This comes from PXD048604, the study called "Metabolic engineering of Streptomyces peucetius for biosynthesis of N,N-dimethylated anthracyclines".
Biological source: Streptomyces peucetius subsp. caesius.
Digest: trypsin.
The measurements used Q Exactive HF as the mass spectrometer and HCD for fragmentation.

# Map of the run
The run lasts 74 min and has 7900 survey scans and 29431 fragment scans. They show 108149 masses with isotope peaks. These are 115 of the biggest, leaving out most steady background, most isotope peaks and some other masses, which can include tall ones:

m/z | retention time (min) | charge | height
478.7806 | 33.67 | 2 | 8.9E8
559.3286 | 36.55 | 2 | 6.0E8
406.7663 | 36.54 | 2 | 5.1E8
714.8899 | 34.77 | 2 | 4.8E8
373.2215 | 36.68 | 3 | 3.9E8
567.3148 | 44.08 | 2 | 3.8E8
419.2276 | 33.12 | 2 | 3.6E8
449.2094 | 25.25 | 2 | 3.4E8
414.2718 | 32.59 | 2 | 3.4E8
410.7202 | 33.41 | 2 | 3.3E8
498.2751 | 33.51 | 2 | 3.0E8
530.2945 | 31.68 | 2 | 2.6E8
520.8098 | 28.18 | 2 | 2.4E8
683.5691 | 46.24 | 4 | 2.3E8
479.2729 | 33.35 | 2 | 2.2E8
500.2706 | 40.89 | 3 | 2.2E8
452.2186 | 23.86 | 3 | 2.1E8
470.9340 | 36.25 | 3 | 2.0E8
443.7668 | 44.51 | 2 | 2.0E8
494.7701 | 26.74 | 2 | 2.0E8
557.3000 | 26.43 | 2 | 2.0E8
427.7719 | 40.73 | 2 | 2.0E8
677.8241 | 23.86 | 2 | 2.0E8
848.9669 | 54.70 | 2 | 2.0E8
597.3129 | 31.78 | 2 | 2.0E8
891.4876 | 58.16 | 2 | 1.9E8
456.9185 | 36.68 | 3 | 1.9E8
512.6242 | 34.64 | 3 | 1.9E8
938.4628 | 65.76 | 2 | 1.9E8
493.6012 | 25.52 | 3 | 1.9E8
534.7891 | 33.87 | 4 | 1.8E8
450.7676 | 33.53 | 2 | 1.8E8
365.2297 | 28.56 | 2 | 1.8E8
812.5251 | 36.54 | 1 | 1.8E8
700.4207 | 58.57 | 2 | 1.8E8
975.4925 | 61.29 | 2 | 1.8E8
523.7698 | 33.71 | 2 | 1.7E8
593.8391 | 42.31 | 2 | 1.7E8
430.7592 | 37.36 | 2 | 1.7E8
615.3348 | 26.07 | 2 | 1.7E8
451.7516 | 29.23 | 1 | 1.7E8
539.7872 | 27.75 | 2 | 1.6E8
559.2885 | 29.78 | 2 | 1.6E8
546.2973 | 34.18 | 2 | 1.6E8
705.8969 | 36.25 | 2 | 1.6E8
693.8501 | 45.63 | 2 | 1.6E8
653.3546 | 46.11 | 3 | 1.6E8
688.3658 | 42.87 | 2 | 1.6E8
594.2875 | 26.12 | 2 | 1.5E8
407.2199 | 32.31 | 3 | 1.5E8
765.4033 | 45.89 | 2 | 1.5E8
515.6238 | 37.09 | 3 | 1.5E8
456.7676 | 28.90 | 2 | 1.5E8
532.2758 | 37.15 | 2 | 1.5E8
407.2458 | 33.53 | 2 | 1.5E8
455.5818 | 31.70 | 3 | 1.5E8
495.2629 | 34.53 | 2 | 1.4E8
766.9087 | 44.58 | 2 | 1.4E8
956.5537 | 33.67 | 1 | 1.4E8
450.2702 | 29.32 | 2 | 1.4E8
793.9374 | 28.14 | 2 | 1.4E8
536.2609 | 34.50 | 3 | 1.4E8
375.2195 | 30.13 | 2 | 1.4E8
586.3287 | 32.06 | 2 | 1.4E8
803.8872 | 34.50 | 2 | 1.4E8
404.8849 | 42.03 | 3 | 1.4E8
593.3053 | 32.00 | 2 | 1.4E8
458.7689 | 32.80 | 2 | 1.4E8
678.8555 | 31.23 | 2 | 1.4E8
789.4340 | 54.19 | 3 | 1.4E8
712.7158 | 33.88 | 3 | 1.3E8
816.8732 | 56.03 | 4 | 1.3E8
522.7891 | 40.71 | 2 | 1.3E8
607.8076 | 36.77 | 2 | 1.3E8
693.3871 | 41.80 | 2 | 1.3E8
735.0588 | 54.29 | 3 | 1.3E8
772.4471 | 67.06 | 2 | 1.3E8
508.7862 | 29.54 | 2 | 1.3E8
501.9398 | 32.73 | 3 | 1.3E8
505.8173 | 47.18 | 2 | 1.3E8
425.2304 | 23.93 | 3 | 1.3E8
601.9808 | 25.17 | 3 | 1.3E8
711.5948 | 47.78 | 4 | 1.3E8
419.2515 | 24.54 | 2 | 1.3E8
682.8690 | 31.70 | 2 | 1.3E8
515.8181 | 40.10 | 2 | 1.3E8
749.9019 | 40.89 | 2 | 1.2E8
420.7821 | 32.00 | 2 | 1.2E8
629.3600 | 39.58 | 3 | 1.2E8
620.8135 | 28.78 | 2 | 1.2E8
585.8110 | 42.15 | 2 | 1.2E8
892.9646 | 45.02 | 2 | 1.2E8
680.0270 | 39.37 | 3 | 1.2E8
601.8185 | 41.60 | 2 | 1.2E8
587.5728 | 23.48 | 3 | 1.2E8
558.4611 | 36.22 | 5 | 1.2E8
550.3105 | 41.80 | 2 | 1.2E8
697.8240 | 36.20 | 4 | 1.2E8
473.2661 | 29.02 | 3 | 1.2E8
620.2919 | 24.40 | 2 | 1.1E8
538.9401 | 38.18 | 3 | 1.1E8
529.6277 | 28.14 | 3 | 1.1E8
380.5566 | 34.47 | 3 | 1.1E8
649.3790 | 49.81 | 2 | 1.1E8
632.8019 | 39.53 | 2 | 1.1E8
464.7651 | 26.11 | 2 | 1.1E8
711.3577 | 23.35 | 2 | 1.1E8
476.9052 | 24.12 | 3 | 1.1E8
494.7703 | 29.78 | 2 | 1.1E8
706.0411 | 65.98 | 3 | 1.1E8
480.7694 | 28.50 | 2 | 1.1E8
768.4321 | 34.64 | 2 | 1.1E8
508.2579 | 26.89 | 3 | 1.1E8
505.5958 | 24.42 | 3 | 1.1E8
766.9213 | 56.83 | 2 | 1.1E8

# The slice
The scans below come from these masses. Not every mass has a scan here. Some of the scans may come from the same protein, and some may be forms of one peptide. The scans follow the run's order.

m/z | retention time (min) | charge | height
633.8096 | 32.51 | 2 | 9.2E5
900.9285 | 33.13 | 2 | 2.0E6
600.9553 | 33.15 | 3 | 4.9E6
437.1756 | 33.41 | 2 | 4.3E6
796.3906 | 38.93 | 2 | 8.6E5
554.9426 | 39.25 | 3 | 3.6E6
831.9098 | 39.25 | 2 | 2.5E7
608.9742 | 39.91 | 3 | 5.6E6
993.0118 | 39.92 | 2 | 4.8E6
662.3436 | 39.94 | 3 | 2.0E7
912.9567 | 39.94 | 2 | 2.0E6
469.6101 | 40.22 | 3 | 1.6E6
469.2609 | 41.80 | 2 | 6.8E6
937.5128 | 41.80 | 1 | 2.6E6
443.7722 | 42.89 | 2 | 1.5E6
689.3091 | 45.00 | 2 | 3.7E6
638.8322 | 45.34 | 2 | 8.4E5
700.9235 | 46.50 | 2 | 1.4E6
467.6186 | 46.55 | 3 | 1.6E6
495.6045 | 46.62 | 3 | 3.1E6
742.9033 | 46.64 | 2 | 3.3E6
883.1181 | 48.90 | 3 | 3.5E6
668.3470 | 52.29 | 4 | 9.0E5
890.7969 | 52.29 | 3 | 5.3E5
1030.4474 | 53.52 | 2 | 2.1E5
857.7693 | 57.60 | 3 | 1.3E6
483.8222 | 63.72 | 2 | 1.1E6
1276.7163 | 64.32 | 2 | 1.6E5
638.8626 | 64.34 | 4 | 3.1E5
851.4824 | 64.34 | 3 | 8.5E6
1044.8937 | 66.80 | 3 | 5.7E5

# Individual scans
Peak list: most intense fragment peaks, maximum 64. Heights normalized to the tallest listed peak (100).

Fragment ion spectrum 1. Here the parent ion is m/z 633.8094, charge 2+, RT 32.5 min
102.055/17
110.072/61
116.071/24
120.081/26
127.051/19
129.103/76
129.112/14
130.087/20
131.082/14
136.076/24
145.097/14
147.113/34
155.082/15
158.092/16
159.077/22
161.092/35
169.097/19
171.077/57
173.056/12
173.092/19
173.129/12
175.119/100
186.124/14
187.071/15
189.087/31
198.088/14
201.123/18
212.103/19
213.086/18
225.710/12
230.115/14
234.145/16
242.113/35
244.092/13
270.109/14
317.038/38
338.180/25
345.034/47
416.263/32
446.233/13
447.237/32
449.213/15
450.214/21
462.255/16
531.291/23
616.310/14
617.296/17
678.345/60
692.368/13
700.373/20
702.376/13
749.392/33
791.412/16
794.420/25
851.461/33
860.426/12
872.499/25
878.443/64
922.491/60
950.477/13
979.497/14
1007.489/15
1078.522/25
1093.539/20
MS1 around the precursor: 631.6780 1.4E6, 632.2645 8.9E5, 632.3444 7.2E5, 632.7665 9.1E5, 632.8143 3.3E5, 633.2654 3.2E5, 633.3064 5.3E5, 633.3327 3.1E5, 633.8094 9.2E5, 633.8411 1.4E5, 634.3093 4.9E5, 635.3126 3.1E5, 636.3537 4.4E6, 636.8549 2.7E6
Marked peaks: y1 +K (147.113) | y2 +S (234.145) | y4 +DL (462.255) | y7 +LSE (791.412) | y8 +S (878.443) | y9 +E (1007.489) | y10 +A (1078.522) | b2 +TS (189.087) | y1-18 (129.103) | y1-17 (130.087) | y8-18 (860.426) | b2-18 (171.077) | b3-18 (242.113) | a2 (161.092) | imm E (102.055)
Best hit: TSAESLSEDLSK, high, 99%

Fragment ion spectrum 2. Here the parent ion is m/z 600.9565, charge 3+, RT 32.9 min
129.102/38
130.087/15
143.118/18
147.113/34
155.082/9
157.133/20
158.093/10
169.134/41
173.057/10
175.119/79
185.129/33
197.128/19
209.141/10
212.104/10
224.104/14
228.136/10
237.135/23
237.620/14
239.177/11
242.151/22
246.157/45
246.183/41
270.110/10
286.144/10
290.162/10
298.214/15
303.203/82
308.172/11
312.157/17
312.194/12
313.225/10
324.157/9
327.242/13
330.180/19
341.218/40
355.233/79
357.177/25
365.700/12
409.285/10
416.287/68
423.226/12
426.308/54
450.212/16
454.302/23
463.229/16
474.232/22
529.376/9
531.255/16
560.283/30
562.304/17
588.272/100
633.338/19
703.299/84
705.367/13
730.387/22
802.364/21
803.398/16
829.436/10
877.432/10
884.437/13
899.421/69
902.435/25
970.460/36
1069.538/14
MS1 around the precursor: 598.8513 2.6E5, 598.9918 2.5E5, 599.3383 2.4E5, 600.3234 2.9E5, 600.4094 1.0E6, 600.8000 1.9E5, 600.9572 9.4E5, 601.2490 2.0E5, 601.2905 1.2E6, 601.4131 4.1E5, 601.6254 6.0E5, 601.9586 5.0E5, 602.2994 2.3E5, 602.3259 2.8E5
Marked peaks: y1 +R (175.119) | y4 +PSD (474.232) | y4^2 (237.620) | y5 +G (531.255) | y6 +G (588.272) | y7 +D (703.299) | y8 +V (802.364) | y9 +P (899.421) | y9^2 (450.212) | y10 +A (970.460) | y11 +V (1069.538) | b2 +DG (173.057) | b3 +P (270.110) | b9 (902.435) | y1-17 (158.093) | b9-18 (884.437) | internal GGP (212.104) | internal HVA (308.172) | internal PVD (312.157) | internal PPE (324.157) | internal PPEV (423.226) | internal PEVH (463.229) | internal PPEVH (560.283) | internal PEVHVA (633.338)
Best hit: DGPPEVHVAPVDGGPSDR, high, 99%

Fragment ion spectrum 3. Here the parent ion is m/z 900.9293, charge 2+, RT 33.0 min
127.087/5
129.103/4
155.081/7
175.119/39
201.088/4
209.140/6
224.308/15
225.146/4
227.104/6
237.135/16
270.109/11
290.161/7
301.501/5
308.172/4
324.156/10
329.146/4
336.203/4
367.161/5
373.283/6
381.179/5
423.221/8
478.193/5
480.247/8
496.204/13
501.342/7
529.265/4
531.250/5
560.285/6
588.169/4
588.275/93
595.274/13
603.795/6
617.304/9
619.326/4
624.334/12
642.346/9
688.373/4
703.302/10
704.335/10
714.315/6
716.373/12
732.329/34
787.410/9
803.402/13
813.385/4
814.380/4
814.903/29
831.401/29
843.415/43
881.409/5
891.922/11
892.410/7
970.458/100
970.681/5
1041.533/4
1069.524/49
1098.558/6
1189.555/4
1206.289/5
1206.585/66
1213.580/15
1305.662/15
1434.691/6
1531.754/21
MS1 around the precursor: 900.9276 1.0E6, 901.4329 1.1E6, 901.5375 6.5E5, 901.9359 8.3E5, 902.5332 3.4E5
Same neutral mass as scan 2, in a different charge state and at about the same time. Shared peaks include scan 2's b3, y1, y5, y6, y7, y10 and y11.
Marked peaks: y1 +R (175.119) | y5 (531.250) | y6 +G (588.275) | y7 +D (703.302) | y10 +APV (970.458) | y11 +V (1069.524) | y12 +H (1206.585) | y12^2 (603.795) | y13 +V (1305.662) | y14 +E (1434.691) | y15 +P (1531.754) | y16^2 +P (814.903) | y17^2 +G (843.415) | b3 +DGP (270.109) | b4 +P (367.161) | b5 +E (496.204) | b6 +V (595.274) | b7 +H (732.329) | b8 +V (831.401) | b11 +APV (1098.558) | b12 +D (1213.580) | y9-18 (881.409) | y12-17 (1189.555) | b5-18 (478.193) | b7-18 (714.315) | b8-18 (813.385) | a7 (704.335) | a8 (803.402) | precursor-18^2 (891.922) | precursor-17^2 (892.410) | internal GP-28 (127.087) | internal GP (155.081) | internal VH-28 (209.140) | internal PE (227.104) | internal VH (237.135) | internal HVA (308.172) | internal PPE (324.156) | internal VDGG (329.146) | internal VHV (336.203) | internal GPPE (381.179) | internal PPEV (423.221) | internal PPEVH (560.285)
Best hit: DGPPEVHVAPVDGGPSDR, high, 99%

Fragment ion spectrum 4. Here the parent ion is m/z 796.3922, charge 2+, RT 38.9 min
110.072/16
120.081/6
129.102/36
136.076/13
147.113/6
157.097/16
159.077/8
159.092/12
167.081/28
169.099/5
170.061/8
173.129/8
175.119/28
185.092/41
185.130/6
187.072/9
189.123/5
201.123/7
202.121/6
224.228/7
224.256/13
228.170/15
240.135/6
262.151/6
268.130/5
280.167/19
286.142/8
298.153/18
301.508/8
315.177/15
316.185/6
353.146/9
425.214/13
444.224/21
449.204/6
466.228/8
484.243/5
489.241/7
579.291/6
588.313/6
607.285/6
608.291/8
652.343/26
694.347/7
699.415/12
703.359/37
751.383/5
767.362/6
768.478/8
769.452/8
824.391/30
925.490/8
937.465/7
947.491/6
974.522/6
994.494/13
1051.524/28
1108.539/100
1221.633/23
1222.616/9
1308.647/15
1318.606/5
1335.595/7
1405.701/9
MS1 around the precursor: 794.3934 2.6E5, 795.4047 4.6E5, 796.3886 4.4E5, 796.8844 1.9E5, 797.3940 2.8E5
Marked peaks: y1 +R (175.119) | y2 +S (262.151) | y3 +Y (425.214) | y5 +QV (652.343) | y6 +D (767.362) | y7 +G (824.391) | y8 +L (937.465) | y9 +G (994.494) | y10 +G (1051.524) | y11 +G (1108.539) | y12 +I (1221.633) | y13 +S (1308.647) | y14 +P (1405.701) | y14^2 (703.359) | b2 +GE (187.072) | b5 +PSI (484.243) | y9-17^2 (489.241) | y14-18^2 (694.347) | b4-18 (353.146) | b5-18 (466.228) | a2 (159.077) | internal PS-28 (157.097) | internal PS-18 (167.081) | internal SI-28 (173.129) | internal PS (185.092) | internal SI (201.123) | internal LGD (286.142) | imm Y (136.076)
Best hit: GEPSIGGGLGDQVYSR, high, 99%
From: ATP-dependent Clp protease proteolytic subunit (clpP, A0ABY6IHH4)

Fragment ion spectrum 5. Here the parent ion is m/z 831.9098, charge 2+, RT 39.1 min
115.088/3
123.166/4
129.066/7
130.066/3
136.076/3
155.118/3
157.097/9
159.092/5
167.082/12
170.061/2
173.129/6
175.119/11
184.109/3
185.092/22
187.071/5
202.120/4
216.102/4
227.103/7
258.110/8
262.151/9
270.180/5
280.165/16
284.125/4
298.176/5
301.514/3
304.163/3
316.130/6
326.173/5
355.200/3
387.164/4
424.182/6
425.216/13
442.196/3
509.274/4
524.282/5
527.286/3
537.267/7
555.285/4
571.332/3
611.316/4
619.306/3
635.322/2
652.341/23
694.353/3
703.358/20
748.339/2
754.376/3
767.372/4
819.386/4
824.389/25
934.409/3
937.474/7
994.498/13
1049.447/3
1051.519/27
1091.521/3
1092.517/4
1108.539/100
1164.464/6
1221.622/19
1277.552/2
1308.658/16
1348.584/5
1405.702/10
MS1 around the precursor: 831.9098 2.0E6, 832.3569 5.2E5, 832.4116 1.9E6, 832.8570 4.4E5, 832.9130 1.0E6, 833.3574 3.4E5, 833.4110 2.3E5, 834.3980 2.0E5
Against scan 4, this peptide measures about 71.04 Da heavier. Shared peaks include that scan's y8, y9, y10, y11, y12, y13, y14 and y14^2. Moved by the same mass: scan 4's b2 to 258.110 (b3 here).
Marked peaks: y1 +R (175.119) | y2 +S (262.151) | y3 +Y (425.216) | y4 +V (524.282) | y5 +Q (652.341) | y6 +D (767.372) | y7 +G (824.389) | y8 +L (937.474) | y9 +G (994.498) | y10 +G (1051.519) | y11 +G (1108.539) | y12 +I (1221.622) | y12^2 (611.316) | y13 +S (1308.658) | y14 +P (1405.702) | y14^2 (703.358) | b2 +AG (129.066) | b3 +E (258.110) | b5 +PS (442.196) | y5-17 (635.322) | y11-17 (1091.521) | y14-18^2 (694.353) | b5-18 (424.182) | b6-18 (537.267) | internal PS-28 (157.097) | internal PS-18 (167.082) | internal PS (185.092) | internal GE (187.071) | internal EP (227.103) | internal PSI-18 (280.165) | internal GEP (284.125) | internal PSI (298.176) | internal PSIG (355.200) | imm Y (136.076)
Best hit: AGEPSIGGGLGDQVYSR, high, 99%
From: ATP-dependent Clp protease proteolytic subunit (clpP, A0ABY6IHH4)

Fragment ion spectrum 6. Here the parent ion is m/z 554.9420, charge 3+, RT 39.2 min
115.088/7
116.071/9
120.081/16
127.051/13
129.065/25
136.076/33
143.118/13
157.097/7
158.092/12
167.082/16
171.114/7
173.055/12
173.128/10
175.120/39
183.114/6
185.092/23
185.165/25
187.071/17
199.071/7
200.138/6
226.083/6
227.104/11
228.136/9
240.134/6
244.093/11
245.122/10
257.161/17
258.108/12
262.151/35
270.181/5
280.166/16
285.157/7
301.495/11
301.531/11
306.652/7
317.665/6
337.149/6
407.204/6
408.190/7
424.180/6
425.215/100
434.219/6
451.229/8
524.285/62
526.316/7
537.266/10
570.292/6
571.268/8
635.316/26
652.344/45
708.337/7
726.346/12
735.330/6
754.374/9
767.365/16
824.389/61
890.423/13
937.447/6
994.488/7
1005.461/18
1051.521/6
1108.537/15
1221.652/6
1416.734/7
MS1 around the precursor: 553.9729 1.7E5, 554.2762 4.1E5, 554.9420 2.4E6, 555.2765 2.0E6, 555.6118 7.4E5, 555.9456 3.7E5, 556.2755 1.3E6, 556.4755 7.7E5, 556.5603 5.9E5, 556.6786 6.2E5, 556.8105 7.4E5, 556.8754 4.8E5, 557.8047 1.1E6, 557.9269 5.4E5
Same neutral mass as scan 5, in a different charge state and at about the same time. Recurring here: scan 5's y3, y4, y5, y6, y7, y9, y10 and y11.
Marked peaks: y1 +R (175.120) | y2 +S (262.151) | y3 +Y (425.215) | y4 +V (524.285) | y5 +Q (652.344) | y6 +D (767.365) | y7 +G (824.389) | y9 +GL (994.488) | y10 +G (1051.521) | y11 +G (1108.537) | b2 +AG (129.065) | b3 +E (258.108) | b9 (726.346) | y1-17 (158.092) | y2-17 (245.122) | y3-18 (407.204) | y3-17 (408.190) | y5-17 (635.316) | y5-18^2 (317.665) | b4-18 (337.149) | b5-18 (424.180) | b6-18 (537.266) | b9-18 (708.337) | internal IG-28 (143.118) | internal PS-28 (157.097) | internal PS-18 (167.082) | internal IG (171.114) | internal GD (173.055) | internal PS (185.092) | internal GE (187.071) | internal QV-28 (200.138) | internal EP (227.104) | internal QV (228.136) | internal DQ (244.093) | internal IGGG (285.157) | imm Y (136.076)
Best hit: AGEPSIGGGLGDQVYSR, high, 99%
From: ATP-dependent Clp protease proteolytic subunit (clpP, A0ABY6IHH4)

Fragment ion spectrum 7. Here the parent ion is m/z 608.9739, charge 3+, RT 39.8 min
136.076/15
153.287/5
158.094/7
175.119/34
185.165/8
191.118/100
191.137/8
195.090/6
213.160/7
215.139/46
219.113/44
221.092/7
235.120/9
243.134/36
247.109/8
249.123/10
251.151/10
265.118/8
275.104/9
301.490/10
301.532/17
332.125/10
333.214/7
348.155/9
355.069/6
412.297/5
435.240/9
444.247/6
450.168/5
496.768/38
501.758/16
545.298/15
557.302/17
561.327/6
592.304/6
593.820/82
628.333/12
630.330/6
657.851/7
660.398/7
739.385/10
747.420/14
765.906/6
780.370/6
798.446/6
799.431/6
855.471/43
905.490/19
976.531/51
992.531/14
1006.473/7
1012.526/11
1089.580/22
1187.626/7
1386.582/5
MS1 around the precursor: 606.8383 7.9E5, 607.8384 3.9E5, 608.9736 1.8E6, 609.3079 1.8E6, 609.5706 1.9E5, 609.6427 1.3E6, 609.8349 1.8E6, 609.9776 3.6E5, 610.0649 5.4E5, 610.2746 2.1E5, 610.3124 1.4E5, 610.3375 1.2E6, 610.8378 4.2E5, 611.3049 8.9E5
Marked peaks: y1 +R (175.119) | y5 (557.302) | y8 +GIA (798.446) | y9 +G (855.471) | y10 +H (992.531) | y10^2 (496.768) | y11 +P (1089.580) | y11^2 (545.298) | y12^2 +P (593.820) | y14^2 +GA (657.851) | y15^2 +Y (739.385) | b2 +AF (219.113) | b3 +E (348.155) | y1-17 (158.094) | a2 (191.118) | internal HG (195.090) | internal YG (221.092) | internal PH (235.120) | imm Y (136.076)
Best hit: AFEYGAPPHGGIAPGIDR, high, 99%

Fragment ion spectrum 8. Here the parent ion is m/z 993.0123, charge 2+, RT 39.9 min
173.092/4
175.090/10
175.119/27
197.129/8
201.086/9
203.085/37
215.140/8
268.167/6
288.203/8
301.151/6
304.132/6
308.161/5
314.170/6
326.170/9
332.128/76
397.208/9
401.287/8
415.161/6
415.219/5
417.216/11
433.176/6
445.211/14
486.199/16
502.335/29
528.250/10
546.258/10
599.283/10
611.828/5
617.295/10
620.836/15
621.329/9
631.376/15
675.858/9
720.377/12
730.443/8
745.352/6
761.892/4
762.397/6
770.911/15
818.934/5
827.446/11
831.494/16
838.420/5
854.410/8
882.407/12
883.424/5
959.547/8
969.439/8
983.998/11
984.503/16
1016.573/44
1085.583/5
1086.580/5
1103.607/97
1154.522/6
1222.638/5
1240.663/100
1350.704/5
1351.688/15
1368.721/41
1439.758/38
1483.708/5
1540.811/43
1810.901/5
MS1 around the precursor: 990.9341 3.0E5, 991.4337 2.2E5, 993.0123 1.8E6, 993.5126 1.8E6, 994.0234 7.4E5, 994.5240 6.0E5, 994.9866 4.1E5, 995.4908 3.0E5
Marked peaks: y1 +R (175.119) | y2 +I (288.203) | y3 +I (401.287) | y4 +T (502.335) | y5 +E (631.376) | y6 +V (730.443) | y7 +T (831.494) | y8 +Q (959.547) | y9 +G (1016.573) | y10 +S (1103.607) | y11 +H (1240.663) | y11^2 (620.836) | y12 +Q (1368.721) | y13 +A (1439.758) | y13^2 (720.377) | y14 +T (1540.811) | y14^2 (770.911) | y15^2 +I (827.446) | b2 +MA (203.085) | b3 +E (332.128) | b4 +I (445.211) | b5 +T (546.258) | b6 +A (617.295) | b7 +Q (745.352) | b8 +H (882.407) | b9 +S (969.439) | b11 +GQ (1154.522) | b17 (1810.901) | y10-18 (1085.583) | y10-17 (1086.580) | y11-18 (1222.638) | y11-18^2 (611.828) | y12-18 (1350.704) | y12-17 (1351.688) | y12-18^2 (675.858) | y14-18^2 (761.892) | y14-17^2 (762.397) | y15-17^2 (818.934) | b5-18 (528.250) | b6-18 (599.283) | a2 (175.090) | a3 (304.132) | a4 (417.216) | precursor-18^2 (983.998) | precursor-17^2 (984.503) | internal TA (173.092) | internal IT-18 (197.129) | internal AE (201.086) | internal IT (215.140) | internal TAQ (301.151) | internal AEI (314.170) | internal AEIT (415.219)
Best hit: MAEITAQHSGQTVETIIR, high, 99%
From: ATP-dependent Clp protease proteolytic subunit (clpP, A0ABY6IHH4)

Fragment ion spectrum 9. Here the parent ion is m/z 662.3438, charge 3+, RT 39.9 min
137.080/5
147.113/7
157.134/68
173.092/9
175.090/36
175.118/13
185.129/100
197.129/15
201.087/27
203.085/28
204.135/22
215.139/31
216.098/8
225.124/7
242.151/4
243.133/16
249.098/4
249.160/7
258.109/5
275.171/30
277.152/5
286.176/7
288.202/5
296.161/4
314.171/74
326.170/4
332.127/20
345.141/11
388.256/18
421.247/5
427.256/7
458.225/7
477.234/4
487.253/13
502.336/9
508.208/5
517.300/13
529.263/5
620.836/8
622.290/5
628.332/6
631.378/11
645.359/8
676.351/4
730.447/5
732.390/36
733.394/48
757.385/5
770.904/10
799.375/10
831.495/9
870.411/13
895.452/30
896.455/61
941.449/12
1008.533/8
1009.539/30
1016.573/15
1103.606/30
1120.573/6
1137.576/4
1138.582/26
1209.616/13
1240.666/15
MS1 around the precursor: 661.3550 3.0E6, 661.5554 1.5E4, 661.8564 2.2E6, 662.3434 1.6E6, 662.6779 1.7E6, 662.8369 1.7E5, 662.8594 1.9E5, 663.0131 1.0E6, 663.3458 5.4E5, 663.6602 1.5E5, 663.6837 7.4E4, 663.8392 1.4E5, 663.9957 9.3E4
Same neutral mass as scan 8, in a different charge state and at about the same time. Shared peaks include that scan's y5, y6, y7, y9, y10, y11, y11^2 and y14^2.
Marked peaks: y1 +R (175.118) | y2 +I (288.202) | y4 +TI (502.336) | y5 +E (631.378) | y6 +V (730.447) | y7 +T (831.495) | y9 +GQ (1016.573) | y10 +S (1103.606) | y11 +H (1240.666) | y11^2 (620.836) | y14^2 +TAQ (770.904) | b2 +MA (203.085) | b3 +E (332.127) | y12-17^2 (676.351) | a2 (175.090) | internal ITA (286.176) | internal QTVE (458.225)
Best hit: MAEITAQHSGQTVETIIR, high, 99%
From: ATP-dependent Clp protease proteolytic subunit (clpP, A0ABY6IHH4)
Probable second peptide in the scan: LAELYSQELAGK (2+), giving y1 (147.113) | b2 (185.129) | y2 (204.135) | y3 (275.171) | b3 (314.171) | y4 (388.256) | b4 (427.256) | y5 (517.300) | y6 (645.359) | y7 (732.390) | y8 (895.452) | y9 (1008.533) | y10 (1137.576)

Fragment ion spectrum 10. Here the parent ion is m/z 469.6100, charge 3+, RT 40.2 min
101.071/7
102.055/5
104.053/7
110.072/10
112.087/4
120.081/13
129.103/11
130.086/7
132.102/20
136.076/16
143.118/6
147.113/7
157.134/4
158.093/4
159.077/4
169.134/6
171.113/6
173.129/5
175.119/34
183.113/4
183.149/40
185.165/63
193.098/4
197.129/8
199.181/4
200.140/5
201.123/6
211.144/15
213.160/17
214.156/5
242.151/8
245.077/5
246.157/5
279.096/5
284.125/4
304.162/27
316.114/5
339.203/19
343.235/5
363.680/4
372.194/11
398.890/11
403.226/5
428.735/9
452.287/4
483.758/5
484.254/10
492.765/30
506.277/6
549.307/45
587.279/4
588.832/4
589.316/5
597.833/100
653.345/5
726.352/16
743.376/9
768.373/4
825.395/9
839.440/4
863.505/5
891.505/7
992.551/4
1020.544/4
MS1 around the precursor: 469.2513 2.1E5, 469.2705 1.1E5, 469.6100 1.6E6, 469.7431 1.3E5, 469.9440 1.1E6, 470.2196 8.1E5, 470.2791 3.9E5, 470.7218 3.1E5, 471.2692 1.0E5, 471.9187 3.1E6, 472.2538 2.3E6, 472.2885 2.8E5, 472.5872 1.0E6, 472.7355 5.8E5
Marked peaks: y1 +R (175.119) | y2 +E (304.162) | y6 (743.376) | y6^2 (372.194) | y7^2 +L (428.735) | y8^2 +Q (492.765) | y9^2 +L (549.307) | y10^2 +P (597.833) | y10^3 (398.890) | b2 +IV (213.160) | y1-17 (158.093) | y6-17 (726.352) | y6-17^2 (363.680) | y7-17 (839.440) | y8-18^2 (483.758) | y8-17^2 (484.254) | y10-18^2 (588.832) | a2 (185.165) | internal VP-28 (169.134) | internal PL-28 (183.149) | internal VP (197.129) | internal PL (211.144) | internal LQ-28 (214.156) | internal LQ (242.151) | internal PLQ (339.203) | internal PLQL (452.287) | imm Q (101.071) | imm E (102.055) | imm R-17 (112.087)
Best hit: IVPLQLPGREER, high, 99%
From: Alpha/beta fold hydrolase (OGH68_27485, A0ABY6ICV1)

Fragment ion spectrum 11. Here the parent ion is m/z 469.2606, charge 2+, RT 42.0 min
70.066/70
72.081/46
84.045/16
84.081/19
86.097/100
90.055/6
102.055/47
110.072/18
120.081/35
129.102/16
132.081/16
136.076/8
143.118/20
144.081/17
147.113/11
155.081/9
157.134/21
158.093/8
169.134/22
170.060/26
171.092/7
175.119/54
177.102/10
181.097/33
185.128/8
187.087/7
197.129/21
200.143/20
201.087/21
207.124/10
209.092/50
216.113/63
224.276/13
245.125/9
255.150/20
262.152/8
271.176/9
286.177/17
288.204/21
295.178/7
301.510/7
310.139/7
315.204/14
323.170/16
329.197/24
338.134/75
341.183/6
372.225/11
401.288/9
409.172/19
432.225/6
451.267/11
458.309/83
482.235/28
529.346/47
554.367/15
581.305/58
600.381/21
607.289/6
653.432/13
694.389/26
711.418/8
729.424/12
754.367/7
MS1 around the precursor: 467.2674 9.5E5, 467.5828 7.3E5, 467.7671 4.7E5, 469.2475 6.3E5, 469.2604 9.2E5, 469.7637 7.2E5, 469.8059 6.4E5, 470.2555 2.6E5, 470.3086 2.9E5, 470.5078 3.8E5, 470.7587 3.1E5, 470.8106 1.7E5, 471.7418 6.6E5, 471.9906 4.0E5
Marked peaks: y1 +R (175.119) | y2 +I (288.204) | y3 +L (401.288) | y4 +G (458.309) | y5 +A (529.346) | y6 +A (600.381) | y7 +E (729.424) | b2 +[-17.0265]-QP (209.092) | b3 +E (338.134) | b4 +A (409.172) | y1-17 (158.093) | y2-17 (271.176) | y7-18 (711.418) | a1 (84.045) | a2 (181.097) | a3 (310.139) | internal EA (201.087) | imm P (70.066) | imm L/I (86.097) | imm E (102.055)
Best hit: [-17.0265]-QPEAAGLIR, high, 99%
From: ATP synthase subunit c (atpE, A0ABY6IBP2)

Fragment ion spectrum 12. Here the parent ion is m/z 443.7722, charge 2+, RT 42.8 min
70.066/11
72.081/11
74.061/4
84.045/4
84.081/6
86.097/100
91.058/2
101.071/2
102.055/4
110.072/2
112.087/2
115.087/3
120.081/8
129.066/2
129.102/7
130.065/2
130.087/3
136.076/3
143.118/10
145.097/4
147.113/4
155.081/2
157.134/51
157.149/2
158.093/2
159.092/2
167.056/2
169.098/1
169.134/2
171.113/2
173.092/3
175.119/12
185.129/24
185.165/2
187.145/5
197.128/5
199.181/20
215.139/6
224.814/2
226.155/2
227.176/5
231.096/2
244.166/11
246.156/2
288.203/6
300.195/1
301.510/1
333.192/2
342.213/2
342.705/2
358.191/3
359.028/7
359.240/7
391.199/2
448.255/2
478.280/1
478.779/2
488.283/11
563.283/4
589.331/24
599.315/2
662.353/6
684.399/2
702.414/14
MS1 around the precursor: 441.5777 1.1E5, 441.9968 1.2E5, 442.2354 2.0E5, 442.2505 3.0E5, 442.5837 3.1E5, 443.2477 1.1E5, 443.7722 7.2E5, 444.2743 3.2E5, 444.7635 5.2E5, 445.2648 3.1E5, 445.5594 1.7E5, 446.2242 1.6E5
Marked peaks: y1 +R (175.119) | y2 +A (246.156) | y3 +L (359.240) | y4 +E (488.283) | y5 +T (589.331) | y6 +L (702.414) | b2 +AL (185.129) | y1-17 (158.093) | y3-17 (342.213) | y6-18 (684.399) | y6-18^2 (342.705) | a2 (157.134) | internal LT-28 (187.145) | internal LT-18 (197.128) | internal LL-28 (199.181) | internal LT (215.139) | internal LL (227.176) | internal TE (231.096) | imm T (74.061) | imm E-18 (84.045) | imm L/I (86.097) | imm E (102.055) | imm R-17 (112.087)
Best hit: ALLTELAR, high, 99%
From: GNAT family N-acetyltransferase (OGH68_16565, A0ABY6I7G1)

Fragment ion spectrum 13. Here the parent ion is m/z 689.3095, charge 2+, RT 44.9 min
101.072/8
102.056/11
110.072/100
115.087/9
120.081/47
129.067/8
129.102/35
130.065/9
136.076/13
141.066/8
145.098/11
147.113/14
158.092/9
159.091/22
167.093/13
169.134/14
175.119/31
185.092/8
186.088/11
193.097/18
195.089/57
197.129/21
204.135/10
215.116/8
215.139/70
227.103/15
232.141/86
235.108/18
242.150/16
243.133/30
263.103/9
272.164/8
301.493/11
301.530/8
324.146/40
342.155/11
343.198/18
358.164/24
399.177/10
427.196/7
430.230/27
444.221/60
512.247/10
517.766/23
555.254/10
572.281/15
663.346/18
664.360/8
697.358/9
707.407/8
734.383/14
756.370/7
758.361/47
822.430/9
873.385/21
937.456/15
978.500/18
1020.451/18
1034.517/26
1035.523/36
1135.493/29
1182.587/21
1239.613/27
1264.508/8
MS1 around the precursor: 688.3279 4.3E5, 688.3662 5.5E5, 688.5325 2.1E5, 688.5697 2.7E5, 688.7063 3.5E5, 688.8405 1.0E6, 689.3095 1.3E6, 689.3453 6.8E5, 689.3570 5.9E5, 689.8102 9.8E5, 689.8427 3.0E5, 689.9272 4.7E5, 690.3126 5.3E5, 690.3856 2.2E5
Marked peaks: y1 +R (175.119) | y2 +G (232.141) | y4 +PD (444.221) | y5 +Q (572.281) | y6 +W (758.361) | y7 +D (873.385) | y8 +F (1020.451) | y9 +D (1135.493) | y10 +E (1264.508) | b2 +LE (243.133) | b3 +D (358.164) | y1-17 (158.092) | y2-17 (215.116) | y4-17 (427.196) | y5-17 (555.254) | a2 (215.139) | internal DF-28 (235.108) | internal DF (263.103) | imm Q (101.072) | imm E (102.056) | imm F (120.081) | imm W (159.091)
Best hit: LEDFDWQPDGR, high, 99%

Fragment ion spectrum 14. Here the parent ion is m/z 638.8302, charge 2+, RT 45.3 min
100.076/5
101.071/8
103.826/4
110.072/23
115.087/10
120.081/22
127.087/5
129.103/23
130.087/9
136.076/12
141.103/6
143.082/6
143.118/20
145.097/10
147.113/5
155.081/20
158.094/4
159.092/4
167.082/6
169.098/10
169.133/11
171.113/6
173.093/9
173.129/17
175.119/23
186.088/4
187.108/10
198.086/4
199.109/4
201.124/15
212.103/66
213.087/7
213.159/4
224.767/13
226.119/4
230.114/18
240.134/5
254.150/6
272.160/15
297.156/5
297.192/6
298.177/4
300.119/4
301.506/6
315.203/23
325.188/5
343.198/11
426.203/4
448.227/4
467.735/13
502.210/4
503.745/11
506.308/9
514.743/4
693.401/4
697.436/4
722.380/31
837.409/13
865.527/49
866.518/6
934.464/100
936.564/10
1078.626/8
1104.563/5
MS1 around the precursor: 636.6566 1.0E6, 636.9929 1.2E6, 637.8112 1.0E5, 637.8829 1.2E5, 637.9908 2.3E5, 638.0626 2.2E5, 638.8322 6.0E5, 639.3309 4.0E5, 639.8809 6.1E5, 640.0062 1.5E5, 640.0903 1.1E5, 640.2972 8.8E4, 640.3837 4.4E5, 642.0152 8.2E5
Marked peaks: y1 +R (175.119) | y4 +FLA (506.308) | y6 +SE (722.380) | y7 +D (837.409) | y8 +P (934.464) | y8^2 (467.735) | y10 +GL (1104.563) | b2 +AT (173.093) | b3 +G (230.114) | b4 +L (343.198) | y1-17 (158.094) | b2-18 (155.081) | b3-18 (212.103) | b4-18 (325.188) | a2 (145.097) | a4 (315.203) | internal GL-28 (143.118) | internal GL (171.113) | internal PD (213.087) | internal TGL-18 (254.150) | internal TGL (272.160) | internal PDS (300.119) | imm F (120.081)
Best hit: ATGLPDSEFLAR, high, 99%
From: Alpha/beta fold hydrolase (OGH68_27485, A0ABY6ICV1)

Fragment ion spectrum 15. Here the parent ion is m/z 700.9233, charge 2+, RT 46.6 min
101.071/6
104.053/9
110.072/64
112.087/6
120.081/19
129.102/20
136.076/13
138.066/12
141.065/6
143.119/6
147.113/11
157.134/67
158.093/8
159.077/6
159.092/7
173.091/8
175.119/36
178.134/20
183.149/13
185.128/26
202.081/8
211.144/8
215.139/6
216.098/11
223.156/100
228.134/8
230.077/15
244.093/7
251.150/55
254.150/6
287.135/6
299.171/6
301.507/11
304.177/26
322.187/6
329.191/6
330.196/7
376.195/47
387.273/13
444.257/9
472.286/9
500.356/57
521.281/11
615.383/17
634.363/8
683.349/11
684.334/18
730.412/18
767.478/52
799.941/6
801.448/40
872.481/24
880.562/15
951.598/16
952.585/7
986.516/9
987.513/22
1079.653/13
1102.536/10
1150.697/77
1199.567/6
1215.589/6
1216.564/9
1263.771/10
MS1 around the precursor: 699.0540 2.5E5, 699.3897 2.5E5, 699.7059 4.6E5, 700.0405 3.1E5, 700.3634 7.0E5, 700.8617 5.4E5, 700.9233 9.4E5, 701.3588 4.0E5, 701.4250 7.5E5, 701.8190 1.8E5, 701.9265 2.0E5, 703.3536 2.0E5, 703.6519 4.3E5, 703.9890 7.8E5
Marked peaks: y1 +R (175.119) | y4 +PTA (444.257) | y7 +PLL (767.478) | y8 +L (880.562) | y9 +A (951.598) | y10 +Q (1079.653) | y11 +A (1150.697) | y12 +I (1263.771) | b2 +HI (251.150) | b3 +A (322.187) | b5 +QA (521.281) | b6 +L (634.363) | y1-17 (158.093) | y3-18 (329.191) | b3-18 (304.177) | a2 (223.156) | internal IA-28 (157.134) | internal TA (173.091) | internal LP-28 (183.149) | internal IA (185.128) | internal LP (211.144) | imm Q (101.071) | imm H (110.072) | imm R-17 (112.087)
Best hit: HIAQALPLLPTAR, high, 99%

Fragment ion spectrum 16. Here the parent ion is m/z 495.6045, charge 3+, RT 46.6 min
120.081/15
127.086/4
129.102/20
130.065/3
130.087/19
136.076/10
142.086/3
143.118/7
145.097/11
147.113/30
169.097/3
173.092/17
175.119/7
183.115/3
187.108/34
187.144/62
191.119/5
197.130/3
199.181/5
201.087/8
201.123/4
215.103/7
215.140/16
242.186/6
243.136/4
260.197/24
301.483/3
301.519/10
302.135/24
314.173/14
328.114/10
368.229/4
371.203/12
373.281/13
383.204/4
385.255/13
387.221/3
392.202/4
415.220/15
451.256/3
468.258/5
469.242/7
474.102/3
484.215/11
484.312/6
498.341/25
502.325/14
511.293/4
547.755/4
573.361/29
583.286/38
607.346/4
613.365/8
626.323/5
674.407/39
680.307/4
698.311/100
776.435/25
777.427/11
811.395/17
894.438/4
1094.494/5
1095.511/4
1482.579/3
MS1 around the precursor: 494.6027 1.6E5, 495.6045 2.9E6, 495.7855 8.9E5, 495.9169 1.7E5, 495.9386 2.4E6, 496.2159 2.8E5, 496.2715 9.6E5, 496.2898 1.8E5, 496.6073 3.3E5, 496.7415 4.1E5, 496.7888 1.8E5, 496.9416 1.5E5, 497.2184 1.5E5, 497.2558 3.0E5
Marked peaks: y1 +K (147.113) | y2 +I (260.197) | y3 +I (373.281) | y3^2 (187.144) | y4 +E (502.325) | y5 +A (573.361) | y6 +T (674.407) | b2 +DV (215.103) | b3 +R (371.203) | b4 +P (468.258) | b5 +D (583.286) | b6 +D (698.311) | b7 +L (811.395) | y1-18 (129.102) | y1-17 (130.087) | y2-18 (242.186) | y4-18 (484.312) | b6-18 (680.307) | b8-18 (894.438) | b10-18^2 (547.755) | a2 (187.108) | internal TA-28 (145.097) | internal TA (173.092) | internal AE (201.087) | internal EI (243.136) | internal TAE (302.135) | internal AEI (314.173) | internal PDD (328.114) | internal LTAE (415.220) | internal RPDD (484.215)
Best hit: DVRPDDLTAEIIK, high, 99%
Probable second peptide in the scan: TLYDIPLR (2+), giving y1 (175.119) | b2 (215.140) | y3 (385.255) | y4 (498.341) | y5 (613.365) | y6 (776.435)

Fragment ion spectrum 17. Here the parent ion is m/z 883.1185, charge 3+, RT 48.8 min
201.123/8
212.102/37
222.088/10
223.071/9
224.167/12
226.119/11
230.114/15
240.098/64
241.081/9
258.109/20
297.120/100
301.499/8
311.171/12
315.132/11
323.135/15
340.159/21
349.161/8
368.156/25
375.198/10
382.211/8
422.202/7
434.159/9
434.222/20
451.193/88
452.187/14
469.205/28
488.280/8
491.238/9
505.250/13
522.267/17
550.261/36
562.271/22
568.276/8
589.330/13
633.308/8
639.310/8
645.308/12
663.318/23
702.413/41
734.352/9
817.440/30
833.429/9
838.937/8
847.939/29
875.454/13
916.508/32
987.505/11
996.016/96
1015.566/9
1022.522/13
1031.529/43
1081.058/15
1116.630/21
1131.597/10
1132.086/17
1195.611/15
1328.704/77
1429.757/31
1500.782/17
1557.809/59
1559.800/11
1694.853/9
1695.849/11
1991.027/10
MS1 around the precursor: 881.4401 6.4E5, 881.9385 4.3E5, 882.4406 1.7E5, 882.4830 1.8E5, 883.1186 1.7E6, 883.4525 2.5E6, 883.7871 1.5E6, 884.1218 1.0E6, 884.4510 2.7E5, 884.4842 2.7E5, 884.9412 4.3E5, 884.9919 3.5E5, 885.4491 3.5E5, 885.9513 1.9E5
Marked peaks: y3 +AER (375.198) | y4 +L (488.280) | y5 +T (589.330) | y6 +L (702.413) | y7 +D (817.440) | y8 +V (916.508) | y9 +V (1015.566) | y10 +T (1116.630) | y12 +PD (1328.704) | y13 +T (1429.757) | y14 +A (1500.782) | y15 +G (1557.809) | y16 +H (1694.853) | y16^2 (847.939) | y20 (1991.027) | y20^2 (996.016) | y21^2 +A (1031.529) | y22^2 +V (1081.058) | y23^2 +T (1131.597) | y25^2 +GA (1195.611) | b2 +EQ (258.109) | b3 +G (315.132) | y16-18^2 (838.937) | y20-17^2 (987.505) | y21-18^2 (1022.522) | b2-18 (240.098) | b2-17 (241.081) | b3-18 (297.120) | b4-18 (368.156) | b5-18 (469.205) | b6-18 (568.276) | b7-18 (639.310) | a2 (230.114) | internal TV (201.123) | internal APG (226.119) | internal PGAAHG (491.238) | y16 13C (1695.849)
Best hit: EQGATVAPGAAHGATPDTVVDLTLAER, high, 99%

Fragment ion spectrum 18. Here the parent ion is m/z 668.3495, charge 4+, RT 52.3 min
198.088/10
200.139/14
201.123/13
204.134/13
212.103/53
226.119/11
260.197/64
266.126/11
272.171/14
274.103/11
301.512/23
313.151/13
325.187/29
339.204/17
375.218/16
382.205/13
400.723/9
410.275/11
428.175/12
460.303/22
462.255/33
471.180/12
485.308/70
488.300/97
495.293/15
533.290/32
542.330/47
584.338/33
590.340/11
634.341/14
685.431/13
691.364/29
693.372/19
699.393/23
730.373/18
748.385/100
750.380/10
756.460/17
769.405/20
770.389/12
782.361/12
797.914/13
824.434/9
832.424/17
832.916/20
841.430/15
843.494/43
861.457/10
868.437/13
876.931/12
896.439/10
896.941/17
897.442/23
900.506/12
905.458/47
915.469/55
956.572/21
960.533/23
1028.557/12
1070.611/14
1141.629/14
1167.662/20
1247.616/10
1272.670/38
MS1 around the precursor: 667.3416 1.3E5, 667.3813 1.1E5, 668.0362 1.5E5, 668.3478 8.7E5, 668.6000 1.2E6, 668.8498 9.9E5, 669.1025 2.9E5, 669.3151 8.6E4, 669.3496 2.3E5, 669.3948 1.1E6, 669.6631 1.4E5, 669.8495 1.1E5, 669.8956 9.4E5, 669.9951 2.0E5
Marked peaks: y2 +IK (260.197) | y4 +SD (462.255) | y5 +A (533.290) | y6 +T (634.341) | y7 +G (691.364) | y8 +G (748.385) | y9 +L (861.457) | b3 +RFA (375.218) | b4 +L (488.300) | b6 +PN (699.393) | b7^2 +T (400.723) | b8 +D (915.469) | b9 +I (1028.557) | b10 +L (1141.629) | b11 +M (1272.670) | b13^2 +HQ (769.405) | b14^2 +G (797.914) | b15^2 +S (841.430) | b16^2 +A (876.931) | b17^2 +G (905.458) | y8-18 (730.373) | b8-18 (897.442) | b15-18^2 (832.424) | b15-17^2 (832.916) | b16-17^2 (868.437) | b17-18^2 (896.439) | b17-17^2 (896.941) | a4 (460.303) | internal PN (212.103) | internal HQ (266.126) | internal ASD (274.103) | internal PNT (313.151) | internal LPN (325.187) | internal PNTD (428.175)
Best hit: RFALPNTDILMHQGSAGLGGTASDIK, high, 99%
From: ATP-dependent Clp protease proteolytic subunit (clpP, A0ABY6IHH4)

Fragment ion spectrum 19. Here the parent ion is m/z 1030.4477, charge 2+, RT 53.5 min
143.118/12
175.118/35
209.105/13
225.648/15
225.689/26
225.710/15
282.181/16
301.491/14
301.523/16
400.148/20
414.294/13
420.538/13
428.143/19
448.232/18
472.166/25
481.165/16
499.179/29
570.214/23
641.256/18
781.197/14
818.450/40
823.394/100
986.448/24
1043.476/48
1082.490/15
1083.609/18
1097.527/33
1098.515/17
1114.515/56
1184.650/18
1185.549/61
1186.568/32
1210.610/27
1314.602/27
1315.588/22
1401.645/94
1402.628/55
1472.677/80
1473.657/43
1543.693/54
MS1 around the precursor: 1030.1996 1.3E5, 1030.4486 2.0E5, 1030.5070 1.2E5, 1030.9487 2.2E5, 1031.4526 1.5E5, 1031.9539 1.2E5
Marked peaks: y1 +R (175.118) | y3 +C[+57.0215]L (448.232) | y6 +PFM (823.394) | y7 +Y (986.448) | y8 +G (1043.476) | y9 +A (1114.515) | y10 +A (1185.549) | y11 +E (1314.602) | y12 +S (1401.645) | y13 +A (1472.677) | y14 +A (1543.693) | b5-18 (428.143) | b6-18 (499.179) | b7-18 (570.214) | b8-18 (641.256)
Best hit: TGDGDAAASEAAGYPFMC[+57.0215]LR, high, 99%

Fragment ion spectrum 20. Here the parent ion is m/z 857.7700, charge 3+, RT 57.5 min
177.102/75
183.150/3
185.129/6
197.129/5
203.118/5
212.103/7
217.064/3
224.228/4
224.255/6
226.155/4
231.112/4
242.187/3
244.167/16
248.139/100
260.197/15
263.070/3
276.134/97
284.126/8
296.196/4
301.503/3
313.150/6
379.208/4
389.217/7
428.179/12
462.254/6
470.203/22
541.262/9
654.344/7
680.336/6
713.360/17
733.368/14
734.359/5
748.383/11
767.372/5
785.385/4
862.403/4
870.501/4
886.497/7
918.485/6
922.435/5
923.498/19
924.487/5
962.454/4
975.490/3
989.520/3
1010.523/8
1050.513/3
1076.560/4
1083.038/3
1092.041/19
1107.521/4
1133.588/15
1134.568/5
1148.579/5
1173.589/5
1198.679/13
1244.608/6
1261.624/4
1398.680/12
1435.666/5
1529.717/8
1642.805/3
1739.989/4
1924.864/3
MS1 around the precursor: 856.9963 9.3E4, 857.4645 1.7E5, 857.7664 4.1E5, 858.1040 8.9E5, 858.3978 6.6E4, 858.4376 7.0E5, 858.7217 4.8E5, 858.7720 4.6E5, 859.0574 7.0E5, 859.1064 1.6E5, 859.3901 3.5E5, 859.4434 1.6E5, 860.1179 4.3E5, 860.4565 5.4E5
Compared with scan 18, the neutral mass is about 99.08 Da lighter. The peaks in common include scan 18's y2, y4 and y8. Shifted by that mass: that scan's b3 to 276.134 (b2 here), b4 to 389.217 (b3 here), b11 to 1173.589 (b10 here).
Marked peaks: y2 +IK (260.197) | y4 +SD (462.254) | y8 (748.383) | y10 +GL (918.485) | y11 +A (989.520) | y12 +S (1076.560) | y13 +G (1133.588) | y14 +Q (1261.624) | y15 +H (1398.680) | y16 +M (1529.717) | y17 +L (1642.805) | y22^2 (1092.041) | y23^2 +L (1148.579) | b2 +[+57.0215]-FA (276.134) | b3 +L (389.217) | b10 (1173.589) | y2-18 (242.187) | y14-17 (1244.608) | y22-18^2 (1083.038) | a1 (177.102) | a2 (248.139) | internal AL (185.129) | internal PN (212.103) | internal PNT (313.150) | internal PNTD (428.179) | internal PNTDI (541.262) | internal PNTDIL (654.344)
Best hit: [+57.0215]-FALPNTDILMHQGSAGLGGTASDIK, medium, 70%
From: ATP-dependent Clp protease proteolytic subunit (clpP, A0ABY6IHH4), if the peptide is right

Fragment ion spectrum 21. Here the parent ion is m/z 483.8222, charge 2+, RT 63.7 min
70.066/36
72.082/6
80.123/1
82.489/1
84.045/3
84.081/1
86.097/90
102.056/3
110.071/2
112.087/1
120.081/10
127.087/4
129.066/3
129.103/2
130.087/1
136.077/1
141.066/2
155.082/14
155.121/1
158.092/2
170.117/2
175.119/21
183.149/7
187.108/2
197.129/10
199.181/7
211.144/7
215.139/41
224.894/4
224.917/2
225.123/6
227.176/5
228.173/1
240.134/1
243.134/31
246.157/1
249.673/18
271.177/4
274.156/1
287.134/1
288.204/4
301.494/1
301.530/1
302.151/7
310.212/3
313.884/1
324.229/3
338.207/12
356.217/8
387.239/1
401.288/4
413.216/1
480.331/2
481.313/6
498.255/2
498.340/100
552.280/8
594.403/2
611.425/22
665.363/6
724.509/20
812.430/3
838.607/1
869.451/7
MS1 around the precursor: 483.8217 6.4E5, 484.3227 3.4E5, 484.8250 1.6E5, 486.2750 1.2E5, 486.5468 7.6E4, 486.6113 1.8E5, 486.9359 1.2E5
Marked peaks: y1 +R (175.119) | y2 +L (288.204) | y3 +I (401.288) | y4 +P (498.340) | y4^2 (249.673) | y5 +L (611.425) | y6 +L (724.509) | b2 +EL (243.134) | b3 +L (356.217) | y1-17 (158.092) | y2-17 (271.177) | y4-18 (480.331) | y4-17 (481.313) | y5-17 (594.403) | b2-18 (225.123) | b3-18 (338.207) | a1 (102.056) | a2 (215.139) | internal LP-28 (183.149) | internal LL-28 (199.181) | internal LP (211.144) | internal LL (227.176) | internal LLP (324.229) | imm P (70.066) | imm E-18 (84.045) | imm L/I (86.097) | imm R-17 (112.087)
Best hit: ELLLPILR, fairly high, 95%
From: Alpha/beta fold hydrolase (OGH68_27485, A0ABY6ICV1)

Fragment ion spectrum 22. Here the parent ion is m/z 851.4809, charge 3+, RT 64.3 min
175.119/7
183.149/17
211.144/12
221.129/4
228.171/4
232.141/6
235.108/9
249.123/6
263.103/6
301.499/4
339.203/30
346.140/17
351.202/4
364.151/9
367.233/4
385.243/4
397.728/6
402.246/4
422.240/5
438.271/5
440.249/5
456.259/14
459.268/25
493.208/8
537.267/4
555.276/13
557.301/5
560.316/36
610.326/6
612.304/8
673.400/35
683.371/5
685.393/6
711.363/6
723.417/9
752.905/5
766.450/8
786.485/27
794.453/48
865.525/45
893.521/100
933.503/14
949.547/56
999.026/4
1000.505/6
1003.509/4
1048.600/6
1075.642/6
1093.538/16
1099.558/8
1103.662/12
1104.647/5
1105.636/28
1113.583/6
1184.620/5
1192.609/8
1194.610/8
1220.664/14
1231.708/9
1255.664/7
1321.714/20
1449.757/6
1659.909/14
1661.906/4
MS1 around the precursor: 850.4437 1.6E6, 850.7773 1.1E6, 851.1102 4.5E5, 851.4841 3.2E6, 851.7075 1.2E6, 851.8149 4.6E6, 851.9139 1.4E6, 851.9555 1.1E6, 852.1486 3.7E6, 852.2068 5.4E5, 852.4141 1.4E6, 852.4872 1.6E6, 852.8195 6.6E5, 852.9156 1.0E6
Marked peaks: y1 +R (175.119) | y2 +G (232.141) | y4 +GL (402.246) | y5 +G (459.268) | y6 +T (560.316) | y7 +I (673.400) | y8 +L (786.485) | y9 +Y (949.547) | y11 +GV (1105.636) | y12 +D (1220.664) | y13 +T (1321.714) | y16 +PLQ (1659.909) | b4 (456.259) | b6 +PG (610.326) | b7 +L (723.417) | b8 +A (794.453) | b8^2 (397.728) | b9 +V (893.521) | b11 +PL (1103.662) | b12 +Q (1231.708) | b15^2 +TDG (752.905) | a9 (865.525) | internal PL-28 (183.149) | internal PL (211.144) | internal PLQ (339.203) | internal LITG (385.243) | internal VPLQ (438.271) | internal PLQT (440.249) | internal PLQTD (555.276)
Best hit: VRAEPGLAVPLQTDGVYLITGGLGR, high, 99%

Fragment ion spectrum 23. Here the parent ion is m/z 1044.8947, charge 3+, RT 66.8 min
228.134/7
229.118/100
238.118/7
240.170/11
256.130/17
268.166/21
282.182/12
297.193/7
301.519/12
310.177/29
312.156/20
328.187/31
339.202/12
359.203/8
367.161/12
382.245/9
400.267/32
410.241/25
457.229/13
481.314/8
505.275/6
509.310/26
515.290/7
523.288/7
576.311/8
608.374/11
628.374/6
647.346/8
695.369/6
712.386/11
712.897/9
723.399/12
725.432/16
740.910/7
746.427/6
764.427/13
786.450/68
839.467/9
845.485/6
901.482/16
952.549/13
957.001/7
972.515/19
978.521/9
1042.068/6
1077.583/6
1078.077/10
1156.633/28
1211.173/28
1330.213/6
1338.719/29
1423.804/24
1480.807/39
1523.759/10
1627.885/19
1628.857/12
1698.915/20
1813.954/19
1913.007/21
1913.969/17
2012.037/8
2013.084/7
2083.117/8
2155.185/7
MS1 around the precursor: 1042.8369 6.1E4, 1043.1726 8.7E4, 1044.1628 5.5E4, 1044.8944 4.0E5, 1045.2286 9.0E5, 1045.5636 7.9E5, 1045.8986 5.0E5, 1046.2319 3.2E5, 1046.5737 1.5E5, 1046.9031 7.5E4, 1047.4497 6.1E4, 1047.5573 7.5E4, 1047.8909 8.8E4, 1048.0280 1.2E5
Marked peaks: y3 +RPK (400.267) | y4 +D (515.290) | y5 +L (628.374) | y7 +GT (786.450) | y8 +D (901.482) | y9 +A (972.515) | y11 +LA (1156.633) | y14 +PGI (1423.804) | y14^2 (712.386) | y15 +G (1480.807) | y15^2 (740.910) | y16 +F (1627.885) | y17 +A (1698.915) | y18 +D (1813.954) | y19 +V (1913.007) | y19^2 (957.001) | y21 +AV (2083.117) | y21^2 (1042.068) | y22^2 +A (1077.583) | y25^2 +PGL (1211.173) | y28^2 +PGT (1338.719) | b2 +EV (229.118) | b3 +V (328.187) | b4 +E (457.229) | y28-17^2 (1330.213) | b3-18 (310.177) | internal PGT-18 (238.118) | internal PGT (256.130) | internal PGL (268.166) | internal PGLA (339.202) | internal PGLAA (410.241) | internal PGLAAV (509.310) | internal PGTPGL (523.288) | y22^2 13C (1078.077)
Best hit: EVVEPGTPGLAAVVDAFGPGILAADGTLDRPK, high, 99%

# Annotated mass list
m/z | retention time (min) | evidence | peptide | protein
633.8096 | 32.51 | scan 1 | TSAESLSEDLSK | -
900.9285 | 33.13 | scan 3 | DGPPEVHVAPVDGGPSDR | -
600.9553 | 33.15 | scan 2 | DGPPEVHVAPVDGGPSDR | -
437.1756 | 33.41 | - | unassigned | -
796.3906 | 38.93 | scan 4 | GEPSIGGGLGDQVYSR | clpP
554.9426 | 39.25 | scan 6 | AGEPSIGGGLGDQVYSR | clpP
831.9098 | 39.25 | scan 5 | AGEPSIGGGLGDQVYSR | clpP
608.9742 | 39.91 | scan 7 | AFEYGAPPHGGIAPGIDR | -
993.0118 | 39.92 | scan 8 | MAEITAQHSGQTVETIIR | clpP
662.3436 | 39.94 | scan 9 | MAEITAQHSGQTVETIIR | clpP
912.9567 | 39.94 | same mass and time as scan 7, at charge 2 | AFEYGAPPHGGIAPGIDR | -
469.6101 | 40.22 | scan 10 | IVPLQLPGREER | Alpha/beta fold hydrolase (A0ABY6ICV1)
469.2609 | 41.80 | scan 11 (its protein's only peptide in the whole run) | [-17.0265]-QPEAAGLIR | atpE (rests on one peptide)
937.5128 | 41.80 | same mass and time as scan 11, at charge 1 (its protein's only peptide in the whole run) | [-17.0265]-QPEAAGLIR | atpE (rests on one peptide)
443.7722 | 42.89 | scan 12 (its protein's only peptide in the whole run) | ALLTELAR | GNAT family N-acetyltransferase (A0ABY6I7G1) (rests on one peptide)
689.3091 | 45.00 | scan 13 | LEDFDWQPDGR | -
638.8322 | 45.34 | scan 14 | ATGLPDSEFLAR | Alpha/beta fold hydrolase (A0ABY6ICV1)
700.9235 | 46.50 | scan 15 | HIAQALPLLPTAR | -
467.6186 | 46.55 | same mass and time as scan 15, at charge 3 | HIAQALPLLPTAR | -
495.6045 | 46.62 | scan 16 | DVRPDDLTAEIIK | -
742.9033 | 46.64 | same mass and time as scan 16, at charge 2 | DVRPDDLTAEIIK | -
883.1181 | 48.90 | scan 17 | EQGATVAPGAAHGATPDTVVDLTLAER | -
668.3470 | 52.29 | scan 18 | RFALPNTDILMHQGSAGLGGTASDIK | clpP
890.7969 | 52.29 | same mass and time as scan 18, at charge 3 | RFALPNTDILMHQGSAGLGGTASDIK | clpP
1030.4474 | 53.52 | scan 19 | TGDGDAAASEAAGYPFMC[+57.0215]LR | -
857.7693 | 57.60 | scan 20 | [+57.0215]-FALPNTDILMHQGSAGLGGTASDIK (uncertain) | clpP, if the peptide is right
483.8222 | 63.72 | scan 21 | ELLLPILR | Alpha/beta fold hydrolase (A0ABY6ICV1)
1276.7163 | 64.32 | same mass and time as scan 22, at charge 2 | VRAEPGLAVPLQTDGVYLITGGLGR | -
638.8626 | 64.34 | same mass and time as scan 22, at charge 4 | VRAEPGLAVPLQTDGVYLITGGLGR | -
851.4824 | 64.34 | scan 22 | VRAEPGLAVPLQTDGVYLITGGLGR | -
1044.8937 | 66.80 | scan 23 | EVVEPGTPGLAAVVDAFGPGILAADGTLDRPK | -

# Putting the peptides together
- Scans 4, 5, 6, 8, 9 and 18: 4 peptides of ATP-dependent Clp protease proteolytic subunit (clpP, A0ABY6IHH4). These scans cover residues 5-21, 109-134 and 147-164 of its 201 residues. Scan 20 may belong here too.
- Scans 10, 14 and 21: 3 peptides of Alpha/beta fold hydrolase (OGH68_27485, A0ABY6ICV1). These scans cover residues 31-42, 117-128 and 147-154 of its 231 residues.